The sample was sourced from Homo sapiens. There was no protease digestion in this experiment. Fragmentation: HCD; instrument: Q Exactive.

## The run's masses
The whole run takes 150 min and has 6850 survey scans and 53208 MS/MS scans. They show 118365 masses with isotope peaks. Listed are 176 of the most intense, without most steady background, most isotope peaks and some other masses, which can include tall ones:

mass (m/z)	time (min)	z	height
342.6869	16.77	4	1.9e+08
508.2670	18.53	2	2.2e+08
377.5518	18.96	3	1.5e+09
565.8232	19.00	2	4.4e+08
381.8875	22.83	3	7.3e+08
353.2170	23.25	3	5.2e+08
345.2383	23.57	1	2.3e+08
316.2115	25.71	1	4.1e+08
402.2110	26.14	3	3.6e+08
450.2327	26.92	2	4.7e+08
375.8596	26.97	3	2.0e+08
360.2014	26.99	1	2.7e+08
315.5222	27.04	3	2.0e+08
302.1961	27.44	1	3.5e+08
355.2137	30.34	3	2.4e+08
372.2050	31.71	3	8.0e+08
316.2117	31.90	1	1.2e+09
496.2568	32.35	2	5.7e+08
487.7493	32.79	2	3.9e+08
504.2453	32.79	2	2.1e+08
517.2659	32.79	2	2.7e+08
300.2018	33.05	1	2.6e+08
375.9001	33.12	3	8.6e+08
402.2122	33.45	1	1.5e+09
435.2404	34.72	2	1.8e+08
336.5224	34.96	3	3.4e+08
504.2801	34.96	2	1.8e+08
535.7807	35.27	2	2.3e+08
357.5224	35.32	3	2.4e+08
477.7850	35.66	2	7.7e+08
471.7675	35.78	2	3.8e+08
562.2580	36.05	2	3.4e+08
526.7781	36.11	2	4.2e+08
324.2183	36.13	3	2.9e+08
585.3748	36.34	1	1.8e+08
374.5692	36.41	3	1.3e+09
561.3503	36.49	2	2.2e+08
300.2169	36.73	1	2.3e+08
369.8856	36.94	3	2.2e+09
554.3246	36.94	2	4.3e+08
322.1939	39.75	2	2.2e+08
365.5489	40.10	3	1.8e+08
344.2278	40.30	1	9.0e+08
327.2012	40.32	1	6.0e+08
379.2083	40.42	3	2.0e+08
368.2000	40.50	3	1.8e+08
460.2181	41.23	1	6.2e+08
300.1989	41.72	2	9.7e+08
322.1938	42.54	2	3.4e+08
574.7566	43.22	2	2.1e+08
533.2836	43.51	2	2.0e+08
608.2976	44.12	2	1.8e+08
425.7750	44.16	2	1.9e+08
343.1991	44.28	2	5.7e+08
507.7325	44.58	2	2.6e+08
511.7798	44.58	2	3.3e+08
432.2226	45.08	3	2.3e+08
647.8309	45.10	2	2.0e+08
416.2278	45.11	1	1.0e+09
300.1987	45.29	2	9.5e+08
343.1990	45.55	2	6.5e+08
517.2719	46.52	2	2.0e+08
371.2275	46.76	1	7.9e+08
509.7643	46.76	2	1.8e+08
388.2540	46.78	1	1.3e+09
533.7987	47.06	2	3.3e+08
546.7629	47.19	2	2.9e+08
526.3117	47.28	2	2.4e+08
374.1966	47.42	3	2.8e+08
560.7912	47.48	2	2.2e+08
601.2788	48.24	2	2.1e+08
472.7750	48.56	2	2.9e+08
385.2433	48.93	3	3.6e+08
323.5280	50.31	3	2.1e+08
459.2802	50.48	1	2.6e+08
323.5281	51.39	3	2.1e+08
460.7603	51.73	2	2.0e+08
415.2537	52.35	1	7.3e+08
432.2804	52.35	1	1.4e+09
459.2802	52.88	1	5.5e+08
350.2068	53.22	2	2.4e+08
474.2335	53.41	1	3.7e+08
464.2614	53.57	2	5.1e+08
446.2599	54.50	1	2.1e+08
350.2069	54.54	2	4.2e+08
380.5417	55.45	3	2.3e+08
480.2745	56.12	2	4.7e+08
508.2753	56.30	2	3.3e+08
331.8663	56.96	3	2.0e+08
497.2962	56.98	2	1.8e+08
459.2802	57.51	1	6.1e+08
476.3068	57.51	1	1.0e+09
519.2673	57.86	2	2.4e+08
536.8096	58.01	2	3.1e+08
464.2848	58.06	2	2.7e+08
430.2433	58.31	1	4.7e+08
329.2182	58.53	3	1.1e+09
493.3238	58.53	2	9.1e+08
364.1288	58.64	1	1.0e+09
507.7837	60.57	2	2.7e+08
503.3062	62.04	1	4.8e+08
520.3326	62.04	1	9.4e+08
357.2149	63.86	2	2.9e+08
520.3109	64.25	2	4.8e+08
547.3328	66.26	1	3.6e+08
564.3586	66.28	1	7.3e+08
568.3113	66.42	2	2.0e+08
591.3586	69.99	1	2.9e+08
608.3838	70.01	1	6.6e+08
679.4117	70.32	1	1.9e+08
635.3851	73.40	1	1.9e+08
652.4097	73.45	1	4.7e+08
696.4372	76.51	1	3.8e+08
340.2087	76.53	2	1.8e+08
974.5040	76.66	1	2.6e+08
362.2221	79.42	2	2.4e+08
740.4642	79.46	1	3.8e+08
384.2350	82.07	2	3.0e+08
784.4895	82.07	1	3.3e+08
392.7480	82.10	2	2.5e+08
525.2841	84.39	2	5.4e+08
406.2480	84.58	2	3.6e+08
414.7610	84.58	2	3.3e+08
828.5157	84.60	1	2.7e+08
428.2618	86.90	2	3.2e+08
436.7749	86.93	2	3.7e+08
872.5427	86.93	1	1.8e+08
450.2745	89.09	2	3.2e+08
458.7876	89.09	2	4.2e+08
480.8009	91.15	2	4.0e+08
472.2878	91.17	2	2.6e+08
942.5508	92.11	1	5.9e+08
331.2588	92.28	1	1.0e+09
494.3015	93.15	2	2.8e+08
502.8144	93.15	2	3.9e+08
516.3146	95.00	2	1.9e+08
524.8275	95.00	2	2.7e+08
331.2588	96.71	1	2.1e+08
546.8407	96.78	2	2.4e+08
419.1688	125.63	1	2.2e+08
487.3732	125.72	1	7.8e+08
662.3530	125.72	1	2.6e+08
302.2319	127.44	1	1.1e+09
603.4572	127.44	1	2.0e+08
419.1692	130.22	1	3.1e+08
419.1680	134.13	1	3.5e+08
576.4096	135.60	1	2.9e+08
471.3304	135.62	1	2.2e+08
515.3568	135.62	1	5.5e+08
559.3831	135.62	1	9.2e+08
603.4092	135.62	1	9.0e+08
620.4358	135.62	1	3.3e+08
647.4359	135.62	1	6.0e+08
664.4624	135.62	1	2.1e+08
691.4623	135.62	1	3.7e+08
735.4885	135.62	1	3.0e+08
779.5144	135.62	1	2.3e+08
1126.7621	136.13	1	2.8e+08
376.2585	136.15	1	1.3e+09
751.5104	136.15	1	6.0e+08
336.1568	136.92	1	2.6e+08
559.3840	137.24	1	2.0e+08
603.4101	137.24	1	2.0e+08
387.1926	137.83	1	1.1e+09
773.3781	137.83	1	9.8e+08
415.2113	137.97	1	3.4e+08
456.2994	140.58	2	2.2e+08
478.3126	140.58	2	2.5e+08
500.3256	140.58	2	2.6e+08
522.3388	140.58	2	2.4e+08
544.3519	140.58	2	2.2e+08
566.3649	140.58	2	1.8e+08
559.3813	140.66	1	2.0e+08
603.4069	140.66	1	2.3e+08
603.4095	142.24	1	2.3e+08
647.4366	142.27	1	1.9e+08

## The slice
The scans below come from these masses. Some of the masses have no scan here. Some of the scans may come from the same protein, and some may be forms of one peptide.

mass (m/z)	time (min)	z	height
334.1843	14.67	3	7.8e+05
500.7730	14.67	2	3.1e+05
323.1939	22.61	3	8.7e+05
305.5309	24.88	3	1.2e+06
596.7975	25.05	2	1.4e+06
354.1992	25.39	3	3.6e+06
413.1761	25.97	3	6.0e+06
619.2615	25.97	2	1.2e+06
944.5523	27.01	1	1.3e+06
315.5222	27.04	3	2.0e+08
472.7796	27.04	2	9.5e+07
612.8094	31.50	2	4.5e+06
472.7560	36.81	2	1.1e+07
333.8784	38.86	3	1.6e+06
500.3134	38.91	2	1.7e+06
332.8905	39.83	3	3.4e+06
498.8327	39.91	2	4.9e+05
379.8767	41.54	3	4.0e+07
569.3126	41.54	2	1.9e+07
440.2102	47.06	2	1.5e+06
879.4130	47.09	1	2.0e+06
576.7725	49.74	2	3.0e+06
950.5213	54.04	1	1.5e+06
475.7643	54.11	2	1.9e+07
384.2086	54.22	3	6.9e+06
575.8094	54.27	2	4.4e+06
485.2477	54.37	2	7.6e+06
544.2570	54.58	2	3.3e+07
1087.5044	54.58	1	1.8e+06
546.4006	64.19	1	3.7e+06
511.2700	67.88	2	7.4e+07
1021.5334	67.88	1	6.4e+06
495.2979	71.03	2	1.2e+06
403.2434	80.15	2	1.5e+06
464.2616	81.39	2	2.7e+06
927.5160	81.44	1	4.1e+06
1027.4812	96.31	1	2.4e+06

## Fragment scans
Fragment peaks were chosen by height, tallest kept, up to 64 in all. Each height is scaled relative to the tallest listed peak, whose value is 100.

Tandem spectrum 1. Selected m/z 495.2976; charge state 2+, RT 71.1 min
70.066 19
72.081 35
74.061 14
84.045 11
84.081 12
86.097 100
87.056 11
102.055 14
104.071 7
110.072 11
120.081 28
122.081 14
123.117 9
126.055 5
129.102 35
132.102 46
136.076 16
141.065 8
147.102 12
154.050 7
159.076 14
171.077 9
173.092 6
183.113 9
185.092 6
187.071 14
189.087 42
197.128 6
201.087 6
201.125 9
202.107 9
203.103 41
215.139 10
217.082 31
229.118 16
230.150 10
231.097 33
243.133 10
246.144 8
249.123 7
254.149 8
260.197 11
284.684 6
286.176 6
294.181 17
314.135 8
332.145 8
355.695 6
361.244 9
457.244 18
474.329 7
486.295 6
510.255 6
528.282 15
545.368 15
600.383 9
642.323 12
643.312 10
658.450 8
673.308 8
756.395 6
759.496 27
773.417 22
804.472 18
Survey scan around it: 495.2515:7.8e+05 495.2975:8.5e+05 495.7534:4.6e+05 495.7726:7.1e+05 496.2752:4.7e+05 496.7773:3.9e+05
Proposed sequence: TETLALTKL
Assignment confidence: near certain
From: Telomere-associated protein RIF1 (RIF1, Q5UIP0)
Marked peaks:
132.10 y1
260.20 y2
361.24 y3
474.33 y4
545.37 y5
658.45 y6
759.50 y7
231.10 b2
332.15 b3
314.14 b3-H2O
74.06 a1
203.10 a2
486.30 prec-H2O^2
286.18 internal-TLA
84.05 immonium E-H2O
84.08 immonium K-NH3
86.10 immonium L/I
102.06 immonium E

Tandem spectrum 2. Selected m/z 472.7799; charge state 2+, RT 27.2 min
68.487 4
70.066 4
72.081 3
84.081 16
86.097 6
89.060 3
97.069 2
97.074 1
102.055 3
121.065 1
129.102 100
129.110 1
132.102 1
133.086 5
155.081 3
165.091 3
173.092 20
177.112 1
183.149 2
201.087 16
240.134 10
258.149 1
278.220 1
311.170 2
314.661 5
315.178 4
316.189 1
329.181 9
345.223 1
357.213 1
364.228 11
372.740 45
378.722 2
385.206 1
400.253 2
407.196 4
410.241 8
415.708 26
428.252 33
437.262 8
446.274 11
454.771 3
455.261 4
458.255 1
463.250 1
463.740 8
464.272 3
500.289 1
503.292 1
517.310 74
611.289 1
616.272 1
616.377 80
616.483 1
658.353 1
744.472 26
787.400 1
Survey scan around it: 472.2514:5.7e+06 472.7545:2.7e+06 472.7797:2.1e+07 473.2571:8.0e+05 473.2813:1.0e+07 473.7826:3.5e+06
Proposed sequence: AEKVATRGL
Assignment confidence: near certain
From: Small ribosomal subunit protein uS3 (RPS3, P23396)
Marked peaks:
132.10 y1
345.22 y3
446.27 y4
517.31 y5
616.38 y6
744.47 y7
372.74 y7^2
437.26 y8^2
201.09 b2
329.18 b3
428.25 b4
378.72 b7^2
364.23 y7-NH3^2
311.17 b3-H2O
410.24 b4-H2O
173.09 a2
400.25 a4
315.18 internal-TRG
357.21 internal-EKV
72.08 immonium V
84.08 immonium K-NH3
86.10 immonium L/I
102.06 immonium E

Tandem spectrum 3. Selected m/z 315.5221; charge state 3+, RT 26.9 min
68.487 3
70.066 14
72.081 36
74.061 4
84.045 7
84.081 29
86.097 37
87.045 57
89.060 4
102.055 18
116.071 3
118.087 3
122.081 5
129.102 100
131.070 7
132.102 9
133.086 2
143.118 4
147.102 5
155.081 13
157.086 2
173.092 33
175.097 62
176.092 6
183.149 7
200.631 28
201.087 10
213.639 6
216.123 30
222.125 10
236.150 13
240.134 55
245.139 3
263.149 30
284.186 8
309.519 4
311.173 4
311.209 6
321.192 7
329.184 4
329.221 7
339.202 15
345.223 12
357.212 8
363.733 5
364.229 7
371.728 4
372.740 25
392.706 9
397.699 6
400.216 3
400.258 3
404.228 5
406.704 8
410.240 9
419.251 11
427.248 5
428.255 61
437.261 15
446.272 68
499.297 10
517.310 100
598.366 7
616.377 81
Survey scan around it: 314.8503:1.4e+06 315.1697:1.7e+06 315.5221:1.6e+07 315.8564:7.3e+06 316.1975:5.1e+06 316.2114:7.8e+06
Same neutral mass as scan 2, at another charge and at about the same time. The peaks in common include that scan's b4, y1, y3, y4, y5, y6, y7^2 and y8^2.
Proposed sequence: AEKVATRGL
Assignment confidence: near certain
From: Small ribosomal subunit protein uS3 (RPS3, P23396)
Marked peaks:
132.10 y1
345.22 y3
446.27 y4
517.31 y5
616.38 y6
372.74 y7^2
437.26 y8^2
201.09 b2
329.18 b3
428.26 b4
598.37 y6-H2O
363.73 y7-H2O^2
364.23 y7-NH3^2
311.17 b3-H2O
410.24 b4-H2O
173.09 a2
400.26 a4
309.52 prec-H2O^3
339.20 internal-EKV-H2O
357.21 internal-EKV
72.08 immonium V
74.06 immonium T
84.05 immonium E-H2O
84.08 immonium K-NH3
86.10 immonium L/I
102.06 immonium E

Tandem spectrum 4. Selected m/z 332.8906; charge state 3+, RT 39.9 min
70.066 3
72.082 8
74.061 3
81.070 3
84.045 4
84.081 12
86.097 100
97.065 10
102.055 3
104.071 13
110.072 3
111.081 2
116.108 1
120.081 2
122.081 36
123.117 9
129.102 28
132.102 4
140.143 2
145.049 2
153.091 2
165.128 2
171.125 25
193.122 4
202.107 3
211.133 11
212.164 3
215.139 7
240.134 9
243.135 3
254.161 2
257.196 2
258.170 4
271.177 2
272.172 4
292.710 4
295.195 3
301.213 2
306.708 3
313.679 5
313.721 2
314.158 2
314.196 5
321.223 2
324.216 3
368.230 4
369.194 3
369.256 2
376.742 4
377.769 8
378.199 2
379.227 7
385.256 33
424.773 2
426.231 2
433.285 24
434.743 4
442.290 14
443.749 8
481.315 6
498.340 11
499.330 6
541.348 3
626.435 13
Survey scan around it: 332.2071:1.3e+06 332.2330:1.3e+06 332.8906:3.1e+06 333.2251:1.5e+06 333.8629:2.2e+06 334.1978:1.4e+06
Proposed sequence: IEKKLPRL
Assignment confidence: near certain
From: Telomere-associated protein RIF1 (RIF1, Q5UIP0)
Marked peaks:
132.10 y1
385.26 y3
498.34 y4
626.44 y5
313.72 y5^2
377.77 y6^2
442.29 y7^2
295.20 y7^3
243.14 b2
306.71 b5^2
433.29 b7^2
271.18 y2-NH3
368.23 y3-NH3
369.26 y6-NH3^2
481.32 b4-H2O
424.77 b7-NH3^2
215.14 a2
254.16 internal-PR
257.20 internal-KK
70.07 immonium P
84.05 immonium E-H2O
84.08 immonium K-NH3
86.10 immonium L/I
102.06 immonium E

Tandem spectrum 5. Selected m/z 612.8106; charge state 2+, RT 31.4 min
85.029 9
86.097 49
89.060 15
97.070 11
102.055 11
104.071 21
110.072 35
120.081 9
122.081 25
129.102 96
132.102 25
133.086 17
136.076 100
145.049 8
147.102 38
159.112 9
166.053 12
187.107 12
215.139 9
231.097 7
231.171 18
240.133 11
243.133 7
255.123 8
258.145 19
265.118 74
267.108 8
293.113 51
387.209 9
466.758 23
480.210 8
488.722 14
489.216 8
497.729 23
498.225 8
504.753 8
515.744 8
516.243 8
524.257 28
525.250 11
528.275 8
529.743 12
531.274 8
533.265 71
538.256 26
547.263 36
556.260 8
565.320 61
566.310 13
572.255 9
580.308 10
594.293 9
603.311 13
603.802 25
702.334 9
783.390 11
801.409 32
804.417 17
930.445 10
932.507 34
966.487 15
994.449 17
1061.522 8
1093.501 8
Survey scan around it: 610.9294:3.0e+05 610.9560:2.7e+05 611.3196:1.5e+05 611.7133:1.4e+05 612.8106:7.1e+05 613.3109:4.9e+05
Proposed sequence: YEKDKENSVL
Assignment confidence: near certain
From: Protein phosphatase 1L (PPM1L, Q5SGD2)
Marked peaks:
132.10 y1
231.17 y2
804.42 y7
932.51 y8
466.76 y8^2
531.27 y9^2
293.11 b2
994.45 b8
497.73 b8^2
1093.50 b9
547.26 b9^2
488.72 b8-H2O^2
489.22 b8-NH3^2
538.26 b9-H2O^2
265.12 a2
603.80 prec-H2O^2
159.11 internal-SV-CO
187.11 internal-SV
240.13 internal-EK-H2O
258.15 internal-EK
86.10 immonium L/I
102.06 immonium E
136.08 immonium Y

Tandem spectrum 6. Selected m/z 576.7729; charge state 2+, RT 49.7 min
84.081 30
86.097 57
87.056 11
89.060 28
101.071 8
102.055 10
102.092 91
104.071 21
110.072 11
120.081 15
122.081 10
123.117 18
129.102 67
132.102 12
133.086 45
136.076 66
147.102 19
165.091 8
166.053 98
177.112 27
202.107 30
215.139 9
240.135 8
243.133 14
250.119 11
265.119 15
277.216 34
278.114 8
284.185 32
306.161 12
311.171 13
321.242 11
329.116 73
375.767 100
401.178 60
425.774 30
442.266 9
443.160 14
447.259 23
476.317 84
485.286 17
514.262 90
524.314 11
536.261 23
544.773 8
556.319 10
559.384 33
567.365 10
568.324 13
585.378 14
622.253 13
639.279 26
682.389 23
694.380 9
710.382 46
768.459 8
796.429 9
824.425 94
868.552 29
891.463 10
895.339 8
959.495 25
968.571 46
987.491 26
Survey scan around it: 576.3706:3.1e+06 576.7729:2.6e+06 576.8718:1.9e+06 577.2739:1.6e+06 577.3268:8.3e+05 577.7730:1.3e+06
Proposed sequence: REDIPVNYM[Oxidation]
Assignment confidence: near certain
From: Beta-hexosaminidase subunit alpha (HEXA, P06865)
Marked peaks:
166.05 y1
329.12 y2
443.16 y3
639.28 y5
401.18 b3
514.26 b4
306.16 b5^2
710.38 b6
824.43 b7
987.49 b8
265.12 y2-CH4SO
622.25 y5-NH3
682.39 a6
796.43 a7
959.50 a8
544.77 prec-CH4SO^2
311.17 internal-PVN
86.10 immonium L/I
87.06 immonium N
102.06 immonium E
136.08 immonium Y

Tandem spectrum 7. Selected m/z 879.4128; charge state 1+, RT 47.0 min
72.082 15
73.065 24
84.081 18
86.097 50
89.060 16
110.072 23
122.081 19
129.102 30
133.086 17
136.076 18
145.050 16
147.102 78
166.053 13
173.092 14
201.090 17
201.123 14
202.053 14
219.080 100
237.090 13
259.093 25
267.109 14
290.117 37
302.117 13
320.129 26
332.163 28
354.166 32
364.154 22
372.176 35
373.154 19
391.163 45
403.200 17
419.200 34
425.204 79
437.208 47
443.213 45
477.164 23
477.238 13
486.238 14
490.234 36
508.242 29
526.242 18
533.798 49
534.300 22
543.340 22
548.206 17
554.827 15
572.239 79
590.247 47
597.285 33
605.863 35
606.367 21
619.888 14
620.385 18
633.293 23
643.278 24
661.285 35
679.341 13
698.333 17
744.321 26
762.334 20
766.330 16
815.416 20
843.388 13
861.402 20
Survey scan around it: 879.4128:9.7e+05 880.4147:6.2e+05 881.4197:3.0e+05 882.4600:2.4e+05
Proposed sequence: EEIAM[Oxidation]ATV
Assignment confidence: near certain
From: Fructose-bisphosphate aldolase A (ALDOA, P04075) (or a close relative)
Marked peaks:
437.21 y4
508.24 y5
259.09 b2
372.18 b3
443.21 b4
590.25 b5
661.29 b6
762.33 b7
201.12 y2-H2O
419.20 y4-H2O
490.23 y5-H2O
425.20 b4-H2O
572.24 b5-H2O
597.29 b6-CH4SO
643.28 b6-H2O
698.33 b7-CH4SO
744.32 b7-H2O
633.29 a6
815.42 prec-CH4SO
861.40 prec-H2O
290.12 internal-AM[Oxidation]A
302.12 internal-M[Oxidation]AT-H2O
320.13 internal-M[Oxidation]AT
332.16 internal-IAM[Oxidation]
391.16 internal-AM[Oxidation]AT
403.20 internal-IAM[Oxidation]A
72.08 immonium V
86.10 immonium L/I

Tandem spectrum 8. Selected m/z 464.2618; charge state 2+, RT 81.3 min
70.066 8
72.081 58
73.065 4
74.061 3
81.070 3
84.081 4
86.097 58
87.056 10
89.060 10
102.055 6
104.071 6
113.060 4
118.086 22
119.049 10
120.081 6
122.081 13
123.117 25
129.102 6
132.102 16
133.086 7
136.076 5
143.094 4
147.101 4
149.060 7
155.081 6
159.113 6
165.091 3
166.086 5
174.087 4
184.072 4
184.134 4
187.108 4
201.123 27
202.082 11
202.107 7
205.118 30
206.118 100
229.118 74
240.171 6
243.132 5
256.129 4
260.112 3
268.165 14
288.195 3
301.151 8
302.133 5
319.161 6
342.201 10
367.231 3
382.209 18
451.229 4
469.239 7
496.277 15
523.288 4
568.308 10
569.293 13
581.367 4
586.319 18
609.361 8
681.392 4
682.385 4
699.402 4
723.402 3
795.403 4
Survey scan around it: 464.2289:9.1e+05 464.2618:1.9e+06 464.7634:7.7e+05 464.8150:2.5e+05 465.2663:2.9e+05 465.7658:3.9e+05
Proposed sequence: VELPGINSV
Assignment confidence: near certain
From: PIH1 domain-containing protein 2 (PIH1D2, Q8WWB5)
Marked peaks:
118.09 y1
205.12 y2
319.16 y3
586.32 y6
699.40 y7
229.12 b2
342.20 b3
496.28 b5
609.36 b6
723.40 b7
187.11 y2-H2O
301.15 y3-H2O
302.13 y3-NH3
568.31 y6-H2O
569.29 y6-NH3
681.39 y7-H2O
201.12 a2
581.37 a6
155.08 internal-PG
174.09 internal-NS-CO
184.07 internal-NS-H2O
202.08 internal-NS
243.13 internal-EL
268.17 internal-LPG
382.21 internal-PGIN
469.24 internal-PGINS
70.07 immonium P
72.08 immonium V
86.10 immonium L/I
87.06 immonium N
102.06 immonium E

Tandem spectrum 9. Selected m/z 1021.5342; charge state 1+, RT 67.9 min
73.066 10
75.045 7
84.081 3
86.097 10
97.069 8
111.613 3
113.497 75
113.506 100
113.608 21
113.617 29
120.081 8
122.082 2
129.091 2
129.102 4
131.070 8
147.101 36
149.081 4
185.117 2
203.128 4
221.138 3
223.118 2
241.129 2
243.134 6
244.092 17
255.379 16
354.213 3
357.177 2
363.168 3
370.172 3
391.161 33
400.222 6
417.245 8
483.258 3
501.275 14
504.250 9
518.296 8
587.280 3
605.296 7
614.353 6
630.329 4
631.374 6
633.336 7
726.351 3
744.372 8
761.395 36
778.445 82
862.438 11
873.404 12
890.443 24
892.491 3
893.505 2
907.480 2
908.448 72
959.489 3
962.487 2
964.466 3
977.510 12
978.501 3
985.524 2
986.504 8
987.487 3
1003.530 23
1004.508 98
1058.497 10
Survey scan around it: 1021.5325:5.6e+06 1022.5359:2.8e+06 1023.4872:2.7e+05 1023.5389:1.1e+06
Proposed sequence: NEFLTREL
Assignment confidence: near certain
From: Small ribosomal subunit protein uS3 (RPS3, P23396)
Marked peaks:
417.25 y3
518.30 y4
631.37 y5
778.45 y6
907.48 y7
244.09 b2
391.16 b3
504.25 b4
605.30 b5
761.40 b6
890.44 b7
243.13 y2-H2O
501.28 y4-NH3
614.35 y5-NH3
587.28 b5-H2O
744.37 b6-NH3
873.40 b7-NH3
363.17 a3
862.44 a7
1003.53 prec-H2O
1004.51 prec-NH3
86.10 immonium L/I
120.08 immonium F

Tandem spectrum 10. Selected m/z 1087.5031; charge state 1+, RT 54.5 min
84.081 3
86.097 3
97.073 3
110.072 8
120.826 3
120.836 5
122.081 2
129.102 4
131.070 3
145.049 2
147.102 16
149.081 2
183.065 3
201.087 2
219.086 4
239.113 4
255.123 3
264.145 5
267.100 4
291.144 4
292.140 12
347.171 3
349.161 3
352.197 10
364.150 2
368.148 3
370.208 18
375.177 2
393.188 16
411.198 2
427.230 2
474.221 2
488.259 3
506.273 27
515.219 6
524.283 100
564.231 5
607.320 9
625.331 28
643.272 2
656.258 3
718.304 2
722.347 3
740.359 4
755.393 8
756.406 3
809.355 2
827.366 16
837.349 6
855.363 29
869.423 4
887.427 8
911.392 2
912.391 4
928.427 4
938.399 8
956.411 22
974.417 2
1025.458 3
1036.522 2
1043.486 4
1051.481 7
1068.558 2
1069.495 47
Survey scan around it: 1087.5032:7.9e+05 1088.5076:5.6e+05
Proposed sequence: AEFDTPGHTL
Assignment confidence: near certain
From: Beta-hexosaminidase subunit alpha (HEXA, P06865)
Marked peaks:
370.21 y3
427.23 y4
524.28 y5
625.33 y6
740.36 y7
887.43 y8
201.09 b2
564.23 b5
718.30 b7
855.36 b8
956.41 b9
352.20 y3-H2O
506.27 y5-H2O
607.32 y6-H2O
722.35 y7-H2O
869.42 y8-H2O
643.27 b6-H2O
837.35 b8-H2O
938.40 b9-H2O
827.37 a8
1069.50 prec-H2O
239.11 internal-HT
292.14 internal-PGH
364.15 internal-FDT
393.19 internal-TPGH
86.10 immonium L/I
110.07 immonium H

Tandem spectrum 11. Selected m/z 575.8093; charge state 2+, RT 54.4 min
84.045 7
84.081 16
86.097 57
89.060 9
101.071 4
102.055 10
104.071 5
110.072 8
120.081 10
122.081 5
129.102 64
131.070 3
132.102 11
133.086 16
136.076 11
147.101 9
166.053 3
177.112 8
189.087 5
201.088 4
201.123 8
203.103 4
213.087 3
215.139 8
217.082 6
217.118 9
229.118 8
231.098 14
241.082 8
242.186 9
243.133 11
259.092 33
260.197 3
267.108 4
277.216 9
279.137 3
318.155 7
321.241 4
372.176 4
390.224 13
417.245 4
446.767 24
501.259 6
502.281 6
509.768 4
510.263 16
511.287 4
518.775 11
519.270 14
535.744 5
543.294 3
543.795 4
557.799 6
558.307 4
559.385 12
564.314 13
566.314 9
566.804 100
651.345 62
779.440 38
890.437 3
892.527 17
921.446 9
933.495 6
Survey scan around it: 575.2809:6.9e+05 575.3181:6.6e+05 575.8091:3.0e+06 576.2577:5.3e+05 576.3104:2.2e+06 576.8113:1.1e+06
Proposed sequence: EEIKSFREL
Assignment confidence: near certain
From: Leucine-rich repeat-containing protein 42 (LRRC42, Q9Y546)
Marked peaks:
132.10 y1
417.25 y3
564.31 y4
651.35 y5
779.44 y6
390.22 y6^2
892.53 y7
446.77 y7^2
511.29 y8^2
259.09 b2
372.18 b3
510.26 b8^2
243.13 y2-H2O
502.28 y8-H2O^2
241.08 b2-H2O
501.26 b8-H2O^2
102.06 a1
231.10 a2
566.80 prec-H2O^2
242.19 internal-IK
84.05 immonium E-H2O
84.08 immonium K-NH3
86.10 immonium L/I
120.08 immonium F

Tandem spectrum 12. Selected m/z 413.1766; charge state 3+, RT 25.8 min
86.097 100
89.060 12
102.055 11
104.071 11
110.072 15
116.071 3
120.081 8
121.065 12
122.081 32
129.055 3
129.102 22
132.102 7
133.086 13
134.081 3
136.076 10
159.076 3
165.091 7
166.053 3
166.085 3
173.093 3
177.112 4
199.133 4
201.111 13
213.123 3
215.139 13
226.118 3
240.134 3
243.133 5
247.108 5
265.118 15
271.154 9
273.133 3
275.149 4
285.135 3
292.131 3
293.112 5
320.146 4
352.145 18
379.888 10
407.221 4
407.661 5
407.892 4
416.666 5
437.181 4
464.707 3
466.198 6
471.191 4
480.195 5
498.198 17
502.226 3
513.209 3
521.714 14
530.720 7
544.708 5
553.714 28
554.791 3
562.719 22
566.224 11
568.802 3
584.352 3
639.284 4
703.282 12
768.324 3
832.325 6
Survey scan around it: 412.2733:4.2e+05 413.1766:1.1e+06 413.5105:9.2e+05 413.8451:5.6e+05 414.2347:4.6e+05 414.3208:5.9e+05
Proposed sequence: IEYEHERDM[Oxidation]
Assignment confidence: near certain
From: U1 small nuclear ribonucleoprotein 70 kDa (SNRNP70, P08621)
Marked peaks:
166.05 y1
437.18 y3
566.22 y4
703.28 y5
352.15 y5^2
832.33 y6
416.67 y6^2
498.20 y7^2
562.72 y8^2
243.13 b2
502.23 y4-CH4SO
639.28 y5-CH4SO
320.15 y5-CH4SO^2
768.32 y6-CH4SO
407.66 y6-H2O^2
466.20 y7-CH4SO^2
530.72 y8-CH4SO^2
553.71 y8-H2O^2
215.14 a2
265.12 internal-EY-CO
293.11 internal-EY
86.10 immonium L/I
102.06 immonium E
110.07 immonium H
136.08 immonium Y

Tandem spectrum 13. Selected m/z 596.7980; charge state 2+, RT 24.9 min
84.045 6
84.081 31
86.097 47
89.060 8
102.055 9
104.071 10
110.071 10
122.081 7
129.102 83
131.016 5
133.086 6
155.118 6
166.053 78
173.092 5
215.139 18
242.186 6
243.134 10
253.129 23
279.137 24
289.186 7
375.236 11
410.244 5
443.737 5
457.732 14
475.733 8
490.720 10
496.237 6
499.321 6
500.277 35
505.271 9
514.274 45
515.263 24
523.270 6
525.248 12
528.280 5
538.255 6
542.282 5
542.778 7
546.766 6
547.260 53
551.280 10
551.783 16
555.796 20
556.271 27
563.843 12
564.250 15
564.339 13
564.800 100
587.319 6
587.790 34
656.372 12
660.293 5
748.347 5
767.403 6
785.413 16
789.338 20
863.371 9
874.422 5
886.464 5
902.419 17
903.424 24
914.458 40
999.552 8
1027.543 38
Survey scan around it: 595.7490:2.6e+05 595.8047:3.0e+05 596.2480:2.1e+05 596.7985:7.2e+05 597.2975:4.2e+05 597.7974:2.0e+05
Proposed sequence: IEREKEELM[Oxidation]
Assignment confidence: near certain
From: Moesin (MSN, P26038) (or a close relative)
Marked peaks:
166.05 y1
279.14 y2
475.73 y7^2
243.13 b2
528.28 b4
656.37 b5
785.41 b6
914.46 b7
457.73 b7^2
1027.54 b8
514.27 b8^2
443.74 y7-CH4SO^2
767.40 b6-H2O
505.27 b8-H2O^2
215.14 a2
886.46 a7
999.55 a8
564.80 prec-CH4SO^2
587.79 prec-H2O^2
84.05 immonium E-H2O
84.08 immonium K-NH3
86.10 immonium L/I
102.06 immonium E

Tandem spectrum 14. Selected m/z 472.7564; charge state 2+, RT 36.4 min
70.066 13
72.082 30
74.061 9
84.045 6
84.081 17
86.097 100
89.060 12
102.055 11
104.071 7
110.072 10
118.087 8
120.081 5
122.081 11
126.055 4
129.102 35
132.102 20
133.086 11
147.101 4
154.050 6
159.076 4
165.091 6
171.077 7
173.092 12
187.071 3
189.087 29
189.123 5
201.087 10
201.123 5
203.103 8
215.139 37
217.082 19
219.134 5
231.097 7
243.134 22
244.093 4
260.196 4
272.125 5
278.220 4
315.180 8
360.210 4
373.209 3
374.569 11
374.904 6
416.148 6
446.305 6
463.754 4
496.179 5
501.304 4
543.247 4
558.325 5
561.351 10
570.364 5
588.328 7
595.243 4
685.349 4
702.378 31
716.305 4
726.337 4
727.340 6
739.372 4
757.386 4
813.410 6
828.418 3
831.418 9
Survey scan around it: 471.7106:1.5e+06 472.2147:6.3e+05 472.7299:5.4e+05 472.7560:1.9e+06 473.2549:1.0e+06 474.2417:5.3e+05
Proposed sequence: LENSKGPSL
Assignment confidence: near certain
From: A-kinase anchor protein 1, mitochondrial (AKAP1, Q92667)
Marked peaks:
132.10 y1
219.13 y2
373.21 y4
501.30 y5
702.38 y7
831.42 y8
243.13 b2
813.41 b8
201.12 y2-H2O
685.35 y7-NH3
215.14 a2
463.75 prec-H2O^2
70.07 immonium P
84.05 immonium E-H2O
84.08 immonium K-NH3
86.10 immonium L/I
102.06 immonium E

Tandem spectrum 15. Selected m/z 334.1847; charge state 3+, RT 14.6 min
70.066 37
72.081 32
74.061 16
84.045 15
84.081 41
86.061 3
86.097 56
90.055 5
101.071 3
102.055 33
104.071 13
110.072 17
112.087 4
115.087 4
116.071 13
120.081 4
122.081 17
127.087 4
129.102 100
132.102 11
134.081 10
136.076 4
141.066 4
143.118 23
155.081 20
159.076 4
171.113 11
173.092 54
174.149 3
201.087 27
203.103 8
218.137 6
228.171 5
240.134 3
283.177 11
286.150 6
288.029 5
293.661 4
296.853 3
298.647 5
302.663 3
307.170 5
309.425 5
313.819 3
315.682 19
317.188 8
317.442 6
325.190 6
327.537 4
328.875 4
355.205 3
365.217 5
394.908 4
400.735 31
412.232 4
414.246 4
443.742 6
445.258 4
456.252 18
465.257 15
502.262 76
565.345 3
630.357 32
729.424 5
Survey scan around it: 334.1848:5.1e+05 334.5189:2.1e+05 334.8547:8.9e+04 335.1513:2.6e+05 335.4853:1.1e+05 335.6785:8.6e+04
Proposed sequence: AEAVKPRET
Assignment confidence: near certain
From: Leucine-rich repeat-containing protein 42 (LRRC42, Q9Y546)
Marked peaks:
502.26 y4
630.36 y5
315.68 y5^2
729.42 y6
365.22 y6^2
400.74 y7^2
465.26 y8^2
201.09 b2
102.06 y1-H2O
307.17 y5-NH3^2
456.25 y8-H2O^2
173.09 a2
143.12 internal-AV-CO
171.11 internal-AV
228.17 internal-VK
286.15 internal-RE
70.07 immonium P
72.08 immonium V
74.06 immonium T
84.05 immonium E-H2O
84.08 immonium K-NH3
112.09 immonium R-NH3

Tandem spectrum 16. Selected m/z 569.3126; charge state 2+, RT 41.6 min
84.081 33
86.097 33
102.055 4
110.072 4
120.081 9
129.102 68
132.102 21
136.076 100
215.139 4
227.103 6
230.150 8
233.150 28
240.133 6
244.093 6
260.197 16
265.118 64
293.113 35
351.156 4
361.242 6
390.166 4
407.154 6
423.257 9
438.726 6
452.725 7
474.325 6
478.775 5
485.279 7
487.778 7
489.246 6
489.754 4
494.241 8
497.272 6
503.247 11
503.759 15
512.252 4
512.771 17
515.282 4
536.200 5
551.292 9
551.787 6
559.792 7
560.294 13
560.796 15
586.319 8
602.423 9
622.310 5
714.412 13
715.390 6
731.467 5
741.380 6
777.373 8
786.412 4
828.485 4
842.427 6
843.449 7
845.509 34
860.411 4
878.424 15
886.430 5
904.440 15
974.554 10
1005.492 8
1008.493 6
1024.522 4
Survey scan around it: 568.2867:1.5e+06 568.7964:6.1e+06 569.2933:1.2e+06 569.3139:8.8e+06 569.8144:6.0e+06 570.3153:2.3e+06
Proposed sequence: YENEKLTKL
Assignment confidence: near certain
From: Interferon-induced helicase C domain-containing protein 1 (IFIH1, Q9BYX4)
Marked peaks:
132.10 y1
260.20 y2
361.24 y3
474.33 y4
602.42 y5
731.47 y6
845.51 y7
423.26 y7^2
974.55 y8
487.78 y8^2
293.11 b2
407.15 b3
536.20 b4
777.37 b6
878.42 b7
503.76 b8^2
828.49 y7-NH3
478.78 y8-H2O^2
860.41 b7-H2O
265.12 a2
560.80 prec-NH3^2
215.14 internal-LT
230.15 internal-TK
244.09 internal-EN
84.08 immonium K-NH3
86.10 immonium L/I
102.06 immonium E
136.08 immonium Y
Apparently also in the isolation window: KEKEPEYTL [z=2] - y2 233.15, b4 515.28, y5 622.31, b6 741.38, b7 904.44, b8 1005.49, y8 1008.49

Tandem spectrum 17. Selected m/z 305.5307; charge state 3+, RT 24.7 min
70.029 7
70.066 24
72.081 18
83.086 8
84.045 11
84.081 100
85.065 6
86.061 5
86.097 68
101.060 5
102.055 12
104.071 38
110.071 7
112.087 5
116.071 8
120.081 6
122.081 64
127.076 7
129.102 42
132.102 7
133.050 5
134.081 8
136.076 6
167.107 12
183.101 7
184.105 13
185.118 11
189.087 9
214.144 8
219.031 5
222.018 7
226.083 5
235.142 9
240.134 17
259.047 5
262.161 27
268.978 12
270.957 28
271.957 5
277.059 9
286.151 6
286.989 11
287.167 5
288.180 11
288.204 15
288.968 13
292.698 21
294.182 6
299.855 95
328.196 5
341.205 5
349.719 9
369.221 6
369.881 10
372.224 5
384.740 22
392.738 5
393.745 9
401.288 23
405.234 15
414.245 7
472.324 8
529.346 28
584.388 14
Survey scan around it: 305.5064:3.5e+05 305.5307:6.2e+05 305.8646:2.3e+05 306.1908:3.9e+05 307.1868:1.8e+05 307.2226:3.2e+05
Proposed sequence: KEKGAIRL
Assignment confidence: near certain
From: Ran-specific GTPase-activating protein (RANBP1, P43487)
Marked peaks:
132.10 y1
288.20 y2
401.29 y3
472.32 y4
529.35 y5
393.75 y7^2
384.74 y7-H2O^2
240.13 b2-H2O
299.86 prec-NH3^3
84.05 immonium E-H2O
84.08 immonium K-NH3
86.10 immonium L/I
102.06 immonium E
112.09 immonium R-NH3

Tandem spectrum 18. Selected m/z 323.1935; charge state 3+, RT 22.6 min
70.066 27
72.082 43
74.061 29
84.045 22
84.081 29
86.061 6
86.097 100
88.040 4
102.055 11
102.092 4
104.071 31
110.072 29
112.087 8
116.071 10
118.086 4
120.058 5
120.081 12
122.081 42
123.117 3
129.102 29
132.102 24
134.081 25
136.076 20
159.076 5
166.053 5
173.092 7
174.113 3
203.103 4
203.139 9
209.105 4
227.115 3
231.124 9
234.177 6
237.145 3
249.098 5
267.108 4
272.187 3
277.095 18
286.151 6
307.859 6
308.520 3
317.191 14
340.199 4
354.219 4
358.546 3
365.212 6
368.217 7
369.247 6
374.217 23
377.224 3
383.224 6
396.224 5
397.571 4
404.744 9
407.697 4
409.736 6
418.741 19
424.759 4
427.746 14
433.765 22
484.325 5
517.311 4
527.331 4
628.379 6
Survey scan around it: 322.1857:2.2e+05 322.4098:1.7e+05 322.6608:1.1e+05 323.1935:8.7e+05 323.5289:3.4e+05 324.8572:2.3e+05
Proposed sequence: TERLKHAL
Assignment confidence: near certain
From: Glutamate-rich protein 1 (ERICH1, Q86X53)
Marked peaks:
132.10 y1
203.14 y2
340.20 y3
369.25 y6^2
433.77 y7^2
628.38 b5
383.22 b6^2
418.74 b7^2
424.76 y7-H2O^2
374.22 b6-H2O^2
409.74 b7-H2O^2
74.06 a1
203.10 a2
317.19 prec-H2O^3
527.33 internal-ERLK
84.05 immonium E-H2O
84.08 immonium K-NH3
86.10 immonium L/I
102.06 immonium E
110.07 immonium H
112.09 immonium R-NH3

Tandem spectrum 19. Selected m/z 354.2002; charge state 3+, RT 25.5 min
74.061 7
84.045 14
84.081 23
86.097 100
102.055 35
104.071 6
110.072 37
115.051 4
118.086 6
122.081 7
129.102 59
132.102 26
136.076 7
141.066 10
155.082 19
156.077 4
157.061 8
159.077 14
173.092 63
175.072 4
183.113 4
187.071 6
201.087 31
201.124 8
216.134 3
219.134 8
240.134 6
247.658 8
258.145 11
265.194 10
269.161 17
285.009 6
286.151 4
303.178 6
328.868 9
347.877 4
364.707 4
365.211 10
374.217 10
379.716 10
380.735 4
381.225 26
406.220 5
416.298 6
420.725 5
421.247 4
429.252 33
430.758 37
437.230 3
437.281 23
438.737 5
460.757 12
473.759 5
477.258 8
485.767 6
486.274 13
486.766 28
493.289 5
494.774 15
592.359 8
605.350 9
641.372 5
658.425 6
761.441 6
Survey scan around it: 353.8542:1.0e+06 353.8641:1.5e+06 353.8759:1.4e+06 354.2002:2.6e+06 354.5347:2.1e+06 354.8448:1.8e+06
Proposed sequence: AEVGVKAHHL
Assignment confidence: near certain
From: Interferon-induced helicase C domain-containing protein 1 (IFIH1, Q9BYX4)
Marked peaks:
132.10 y1
269.16 y2
406.22 y3
477.26 y4
605.35 y5
303.18 y5^2
761.44 y7
381.23 y7^2
430.76 y8^2
201.09 b2
486.27 y9-H2O^2
486.77 y9-NH3^2
173.09 a2
84.05 immonium E-H2O
84.08 immonium K-NH3
86.10 immonium L/I
102.06 immonium E
110.07 immonium H

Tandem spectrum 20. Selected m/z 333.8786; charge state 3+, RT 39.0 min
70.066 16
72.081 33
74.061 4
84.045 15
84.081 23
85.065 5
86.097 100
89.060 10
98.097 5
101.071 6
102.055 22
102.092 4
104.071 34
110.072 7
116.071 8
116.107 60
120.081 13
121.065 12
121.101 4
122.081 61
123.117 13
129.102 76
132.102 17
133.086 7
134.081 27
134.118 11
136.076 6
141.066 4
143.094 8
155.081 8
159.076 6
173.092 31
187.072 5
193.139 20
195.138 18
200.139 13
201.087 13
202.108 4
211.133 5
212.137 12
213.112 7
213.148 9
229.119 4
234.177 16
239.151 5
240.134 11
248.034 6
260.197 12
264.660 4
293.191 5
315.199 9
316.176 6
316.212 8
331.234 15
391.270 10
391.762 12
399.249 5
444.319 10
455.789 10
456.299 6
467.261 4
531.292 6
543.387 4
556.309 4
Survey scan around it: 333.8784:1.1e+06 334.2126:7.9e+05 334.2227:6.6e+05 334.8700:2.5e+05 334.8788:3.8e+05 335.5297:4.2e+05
Proposed sequence: AEQKVIAKL
Assignment confidence: near certain
From: WD repeat-containing protein 17 (WDR17, Q8IZU2)
Marked peaks:
132.10 y1
260.20 y2
331.23 y3
444.32 y4
543.39 y5
201.09 b2
556.31 b5
391.76 y7-NH3^2
455.79 y8-H2O^2
173.09 a2
72.08 immonium V
84.05 immonium E-H2O
84.08 immonium K-NH3
86.10 immonium L/I
101.07 immonium Q
102.06 immonium E

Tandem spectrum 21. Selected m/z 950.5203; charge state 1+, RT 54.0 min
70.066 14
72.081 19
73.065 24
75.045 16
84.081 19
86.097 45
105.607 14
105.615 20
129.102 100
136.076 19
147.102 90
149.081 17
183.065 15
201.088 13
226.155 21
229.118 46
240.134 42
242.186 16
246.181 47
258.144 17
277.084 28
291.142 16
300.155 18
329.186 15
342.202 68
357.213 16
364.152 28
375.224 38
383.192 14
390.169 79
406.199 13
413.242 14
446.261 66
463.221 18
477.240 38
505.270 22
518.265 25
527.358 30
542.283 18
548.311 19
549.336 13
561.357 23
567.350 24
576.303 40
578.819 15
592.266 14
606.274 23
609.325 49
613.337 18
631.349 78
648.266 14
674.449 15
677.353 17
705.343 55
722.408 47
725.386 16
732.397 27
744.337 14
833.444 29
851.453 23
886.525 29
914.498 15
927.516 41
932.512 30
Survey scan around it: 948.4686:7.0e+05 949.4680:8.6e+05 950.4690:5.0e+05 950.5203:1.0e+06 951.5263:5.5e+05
Proposed sequence: VELYAEKV
Assignment confidence: near certain
From: Small ribosomal subunit protein uS3 (RPS3, P23396)
Marked peaks:
246.18 y2
375.22 y3
446.26 y4
609.33 y5
722.41 y6
851.45 y7
229.12 b2
342.20 b3
505.27 b4
576.30 b5
705.34 b6
833.44 b7
357.21 y3-H2O
548.31 a5
677.35 a6
932.51 prec-H2O
364.15 internal-YAE
406.20 internal-ELY
72.08 immonium V
84.08 immonium K-NH3
86.10 immonium L/I
136.08 immonium Y

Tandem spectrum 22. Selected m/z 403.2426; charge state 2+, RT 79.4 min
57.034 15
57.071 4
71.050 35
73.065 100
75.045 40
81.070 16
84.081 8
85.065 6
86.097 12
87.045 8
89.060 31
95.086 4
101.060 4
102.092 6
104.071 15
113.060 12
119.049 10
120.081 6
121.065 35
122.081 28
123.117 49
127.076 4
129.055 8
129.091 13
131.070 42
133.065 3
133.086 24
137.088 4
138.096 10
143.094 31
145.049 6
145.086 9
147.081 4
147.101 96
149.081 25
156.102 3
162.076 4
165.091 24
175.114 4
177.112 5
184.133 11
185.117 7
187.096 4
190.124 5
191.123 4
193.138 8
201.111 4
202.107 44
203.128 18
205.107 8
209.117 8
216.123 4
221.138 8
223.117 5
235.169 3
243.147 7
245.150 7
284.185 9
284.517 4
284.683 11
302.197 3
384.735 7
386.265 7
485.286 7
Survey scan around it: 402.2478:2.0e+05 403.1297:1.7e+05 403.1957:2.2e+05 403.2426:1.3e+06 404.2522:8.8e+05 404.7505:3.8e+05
Proposed sequence: unidentified

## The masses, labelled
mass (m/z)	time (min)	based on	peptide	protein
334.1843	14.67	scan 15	AEAVKPRET	LRRC42
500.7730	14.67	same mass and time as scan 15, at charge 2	AEAVKPRET	LRRC42
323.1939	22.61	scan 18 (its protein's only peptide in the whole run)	TERLKHAL	ERICH1 (rests on one peptide)
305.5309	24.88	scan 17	KEKGAIRL	RANBP1
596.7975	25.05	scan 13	IEREKEELM[Oxidation]	MSN (or a close relative)
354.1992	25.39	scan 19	AEVGVKAHHL	IFIH1
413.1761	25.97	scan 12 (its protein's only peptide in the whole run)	IEYEHERDM[Oxidation]	SNRNP70 (rests on one peptide)
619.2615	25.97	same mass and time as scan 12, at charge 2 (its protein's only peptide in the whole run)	IEYEHERDM[Oxidation]	SNRNP70 (rests on one peptide)
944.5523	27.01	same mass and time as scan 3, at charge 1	AEKVATRGL	RPS3
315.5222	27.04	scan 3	AEKVATRGL	RPS3
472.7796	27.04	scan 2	AEKVATRGL	RPS3
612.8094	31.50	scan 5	YEKDKENSVL	PPM1L
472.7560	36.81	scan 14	LENSKGPSL	AKAP1
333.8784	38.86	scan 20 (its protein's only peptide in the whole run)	AEQKVIAKL	WDR17 (rests on one peptide)
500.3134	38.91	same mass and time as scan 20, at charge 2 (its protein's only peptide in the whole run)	AEQKVIAKL	WDR17 (rests on one peptide)
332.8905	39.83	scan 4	IEKKLPRL	RIF1
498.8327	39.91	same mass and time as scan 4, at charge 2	IEKKLPRL	RIF1
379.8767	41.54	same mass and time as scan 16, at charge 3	YENEKLTKL	IFIH1
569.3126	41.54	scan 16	YENEKLTKL	IFIH1
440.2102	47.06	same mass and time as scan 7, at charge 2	EEIAM[Oxidation]ATV	ALDOA (or a close relative)
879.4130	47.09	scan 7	EEIAM[Oxidation]ATV	ALDOA (or a close relative)
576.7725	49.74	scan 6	REDIPVNYM[Oxidation]	HEXA
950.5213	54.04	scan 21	VELYAEKV	RPS3
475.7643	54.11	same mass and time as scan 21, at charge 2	VELYAEKV	RPS3
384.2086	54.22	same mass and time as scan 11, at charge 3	EEIKSFREL	LRRC42
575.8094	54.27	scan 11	EEIKSFREL	LRRC42
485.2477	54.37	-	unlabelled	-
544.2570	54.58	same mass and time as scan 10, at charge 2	AEFDTPGHTL	HEXA
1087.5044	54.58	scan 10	AEFDTPGHTL	HEXA
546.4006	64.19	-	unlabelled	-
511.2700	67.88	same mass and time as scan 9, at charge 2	NEFLTREL	RPS3
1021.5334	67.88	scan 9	NEFLTREL	RPS3
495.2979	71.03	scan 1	TETLALTKL	RIF1
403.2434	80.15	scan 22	unlabelled	-
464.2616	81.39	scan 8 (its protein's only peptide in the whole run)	VELPGINSV	PIH1D2 (rests on one peptide)
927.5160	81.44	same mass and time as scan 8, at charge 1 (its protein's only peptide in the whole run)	VELPGINSV	PIH1D2 (rests on one peptide)
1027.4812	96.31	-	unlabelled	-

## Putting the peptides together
- Scans 1 and 4: 2 peptides of Telomere-associated protein RIF1 (RIF1, Q5UIP0). These scans cover residues 49-56 and 331-339 of its 2472 residues.
- Scans 2, 3, 9 and 21: 3 peptides of Small ribosomal subunit protein uS3 (RPS3, P23396). These scans cover residues 22-29 and 84-96 of its 243 residues.
- Scans 6 and 10: 2 peptides of Beta-hexosaminidase subunit alpha (HEXA, P06865). These scans cover residues 255-264 and 393-401 of its 529 residues.
- Scans 11 and 15: 2 peptides of Leucine-rich repeat-containing protein 42 (LRRC42, Q9Y546). These scans cover residues 167-175 and 319-327 of its 428 residues.
- Scans 16 and 19: 2 peptides of Interferon-induced helicase C domain-containing protein 1 (IFIH1, Q9BYX4). These scans cover residues 696-704 and 745-754 of its 1025 residues.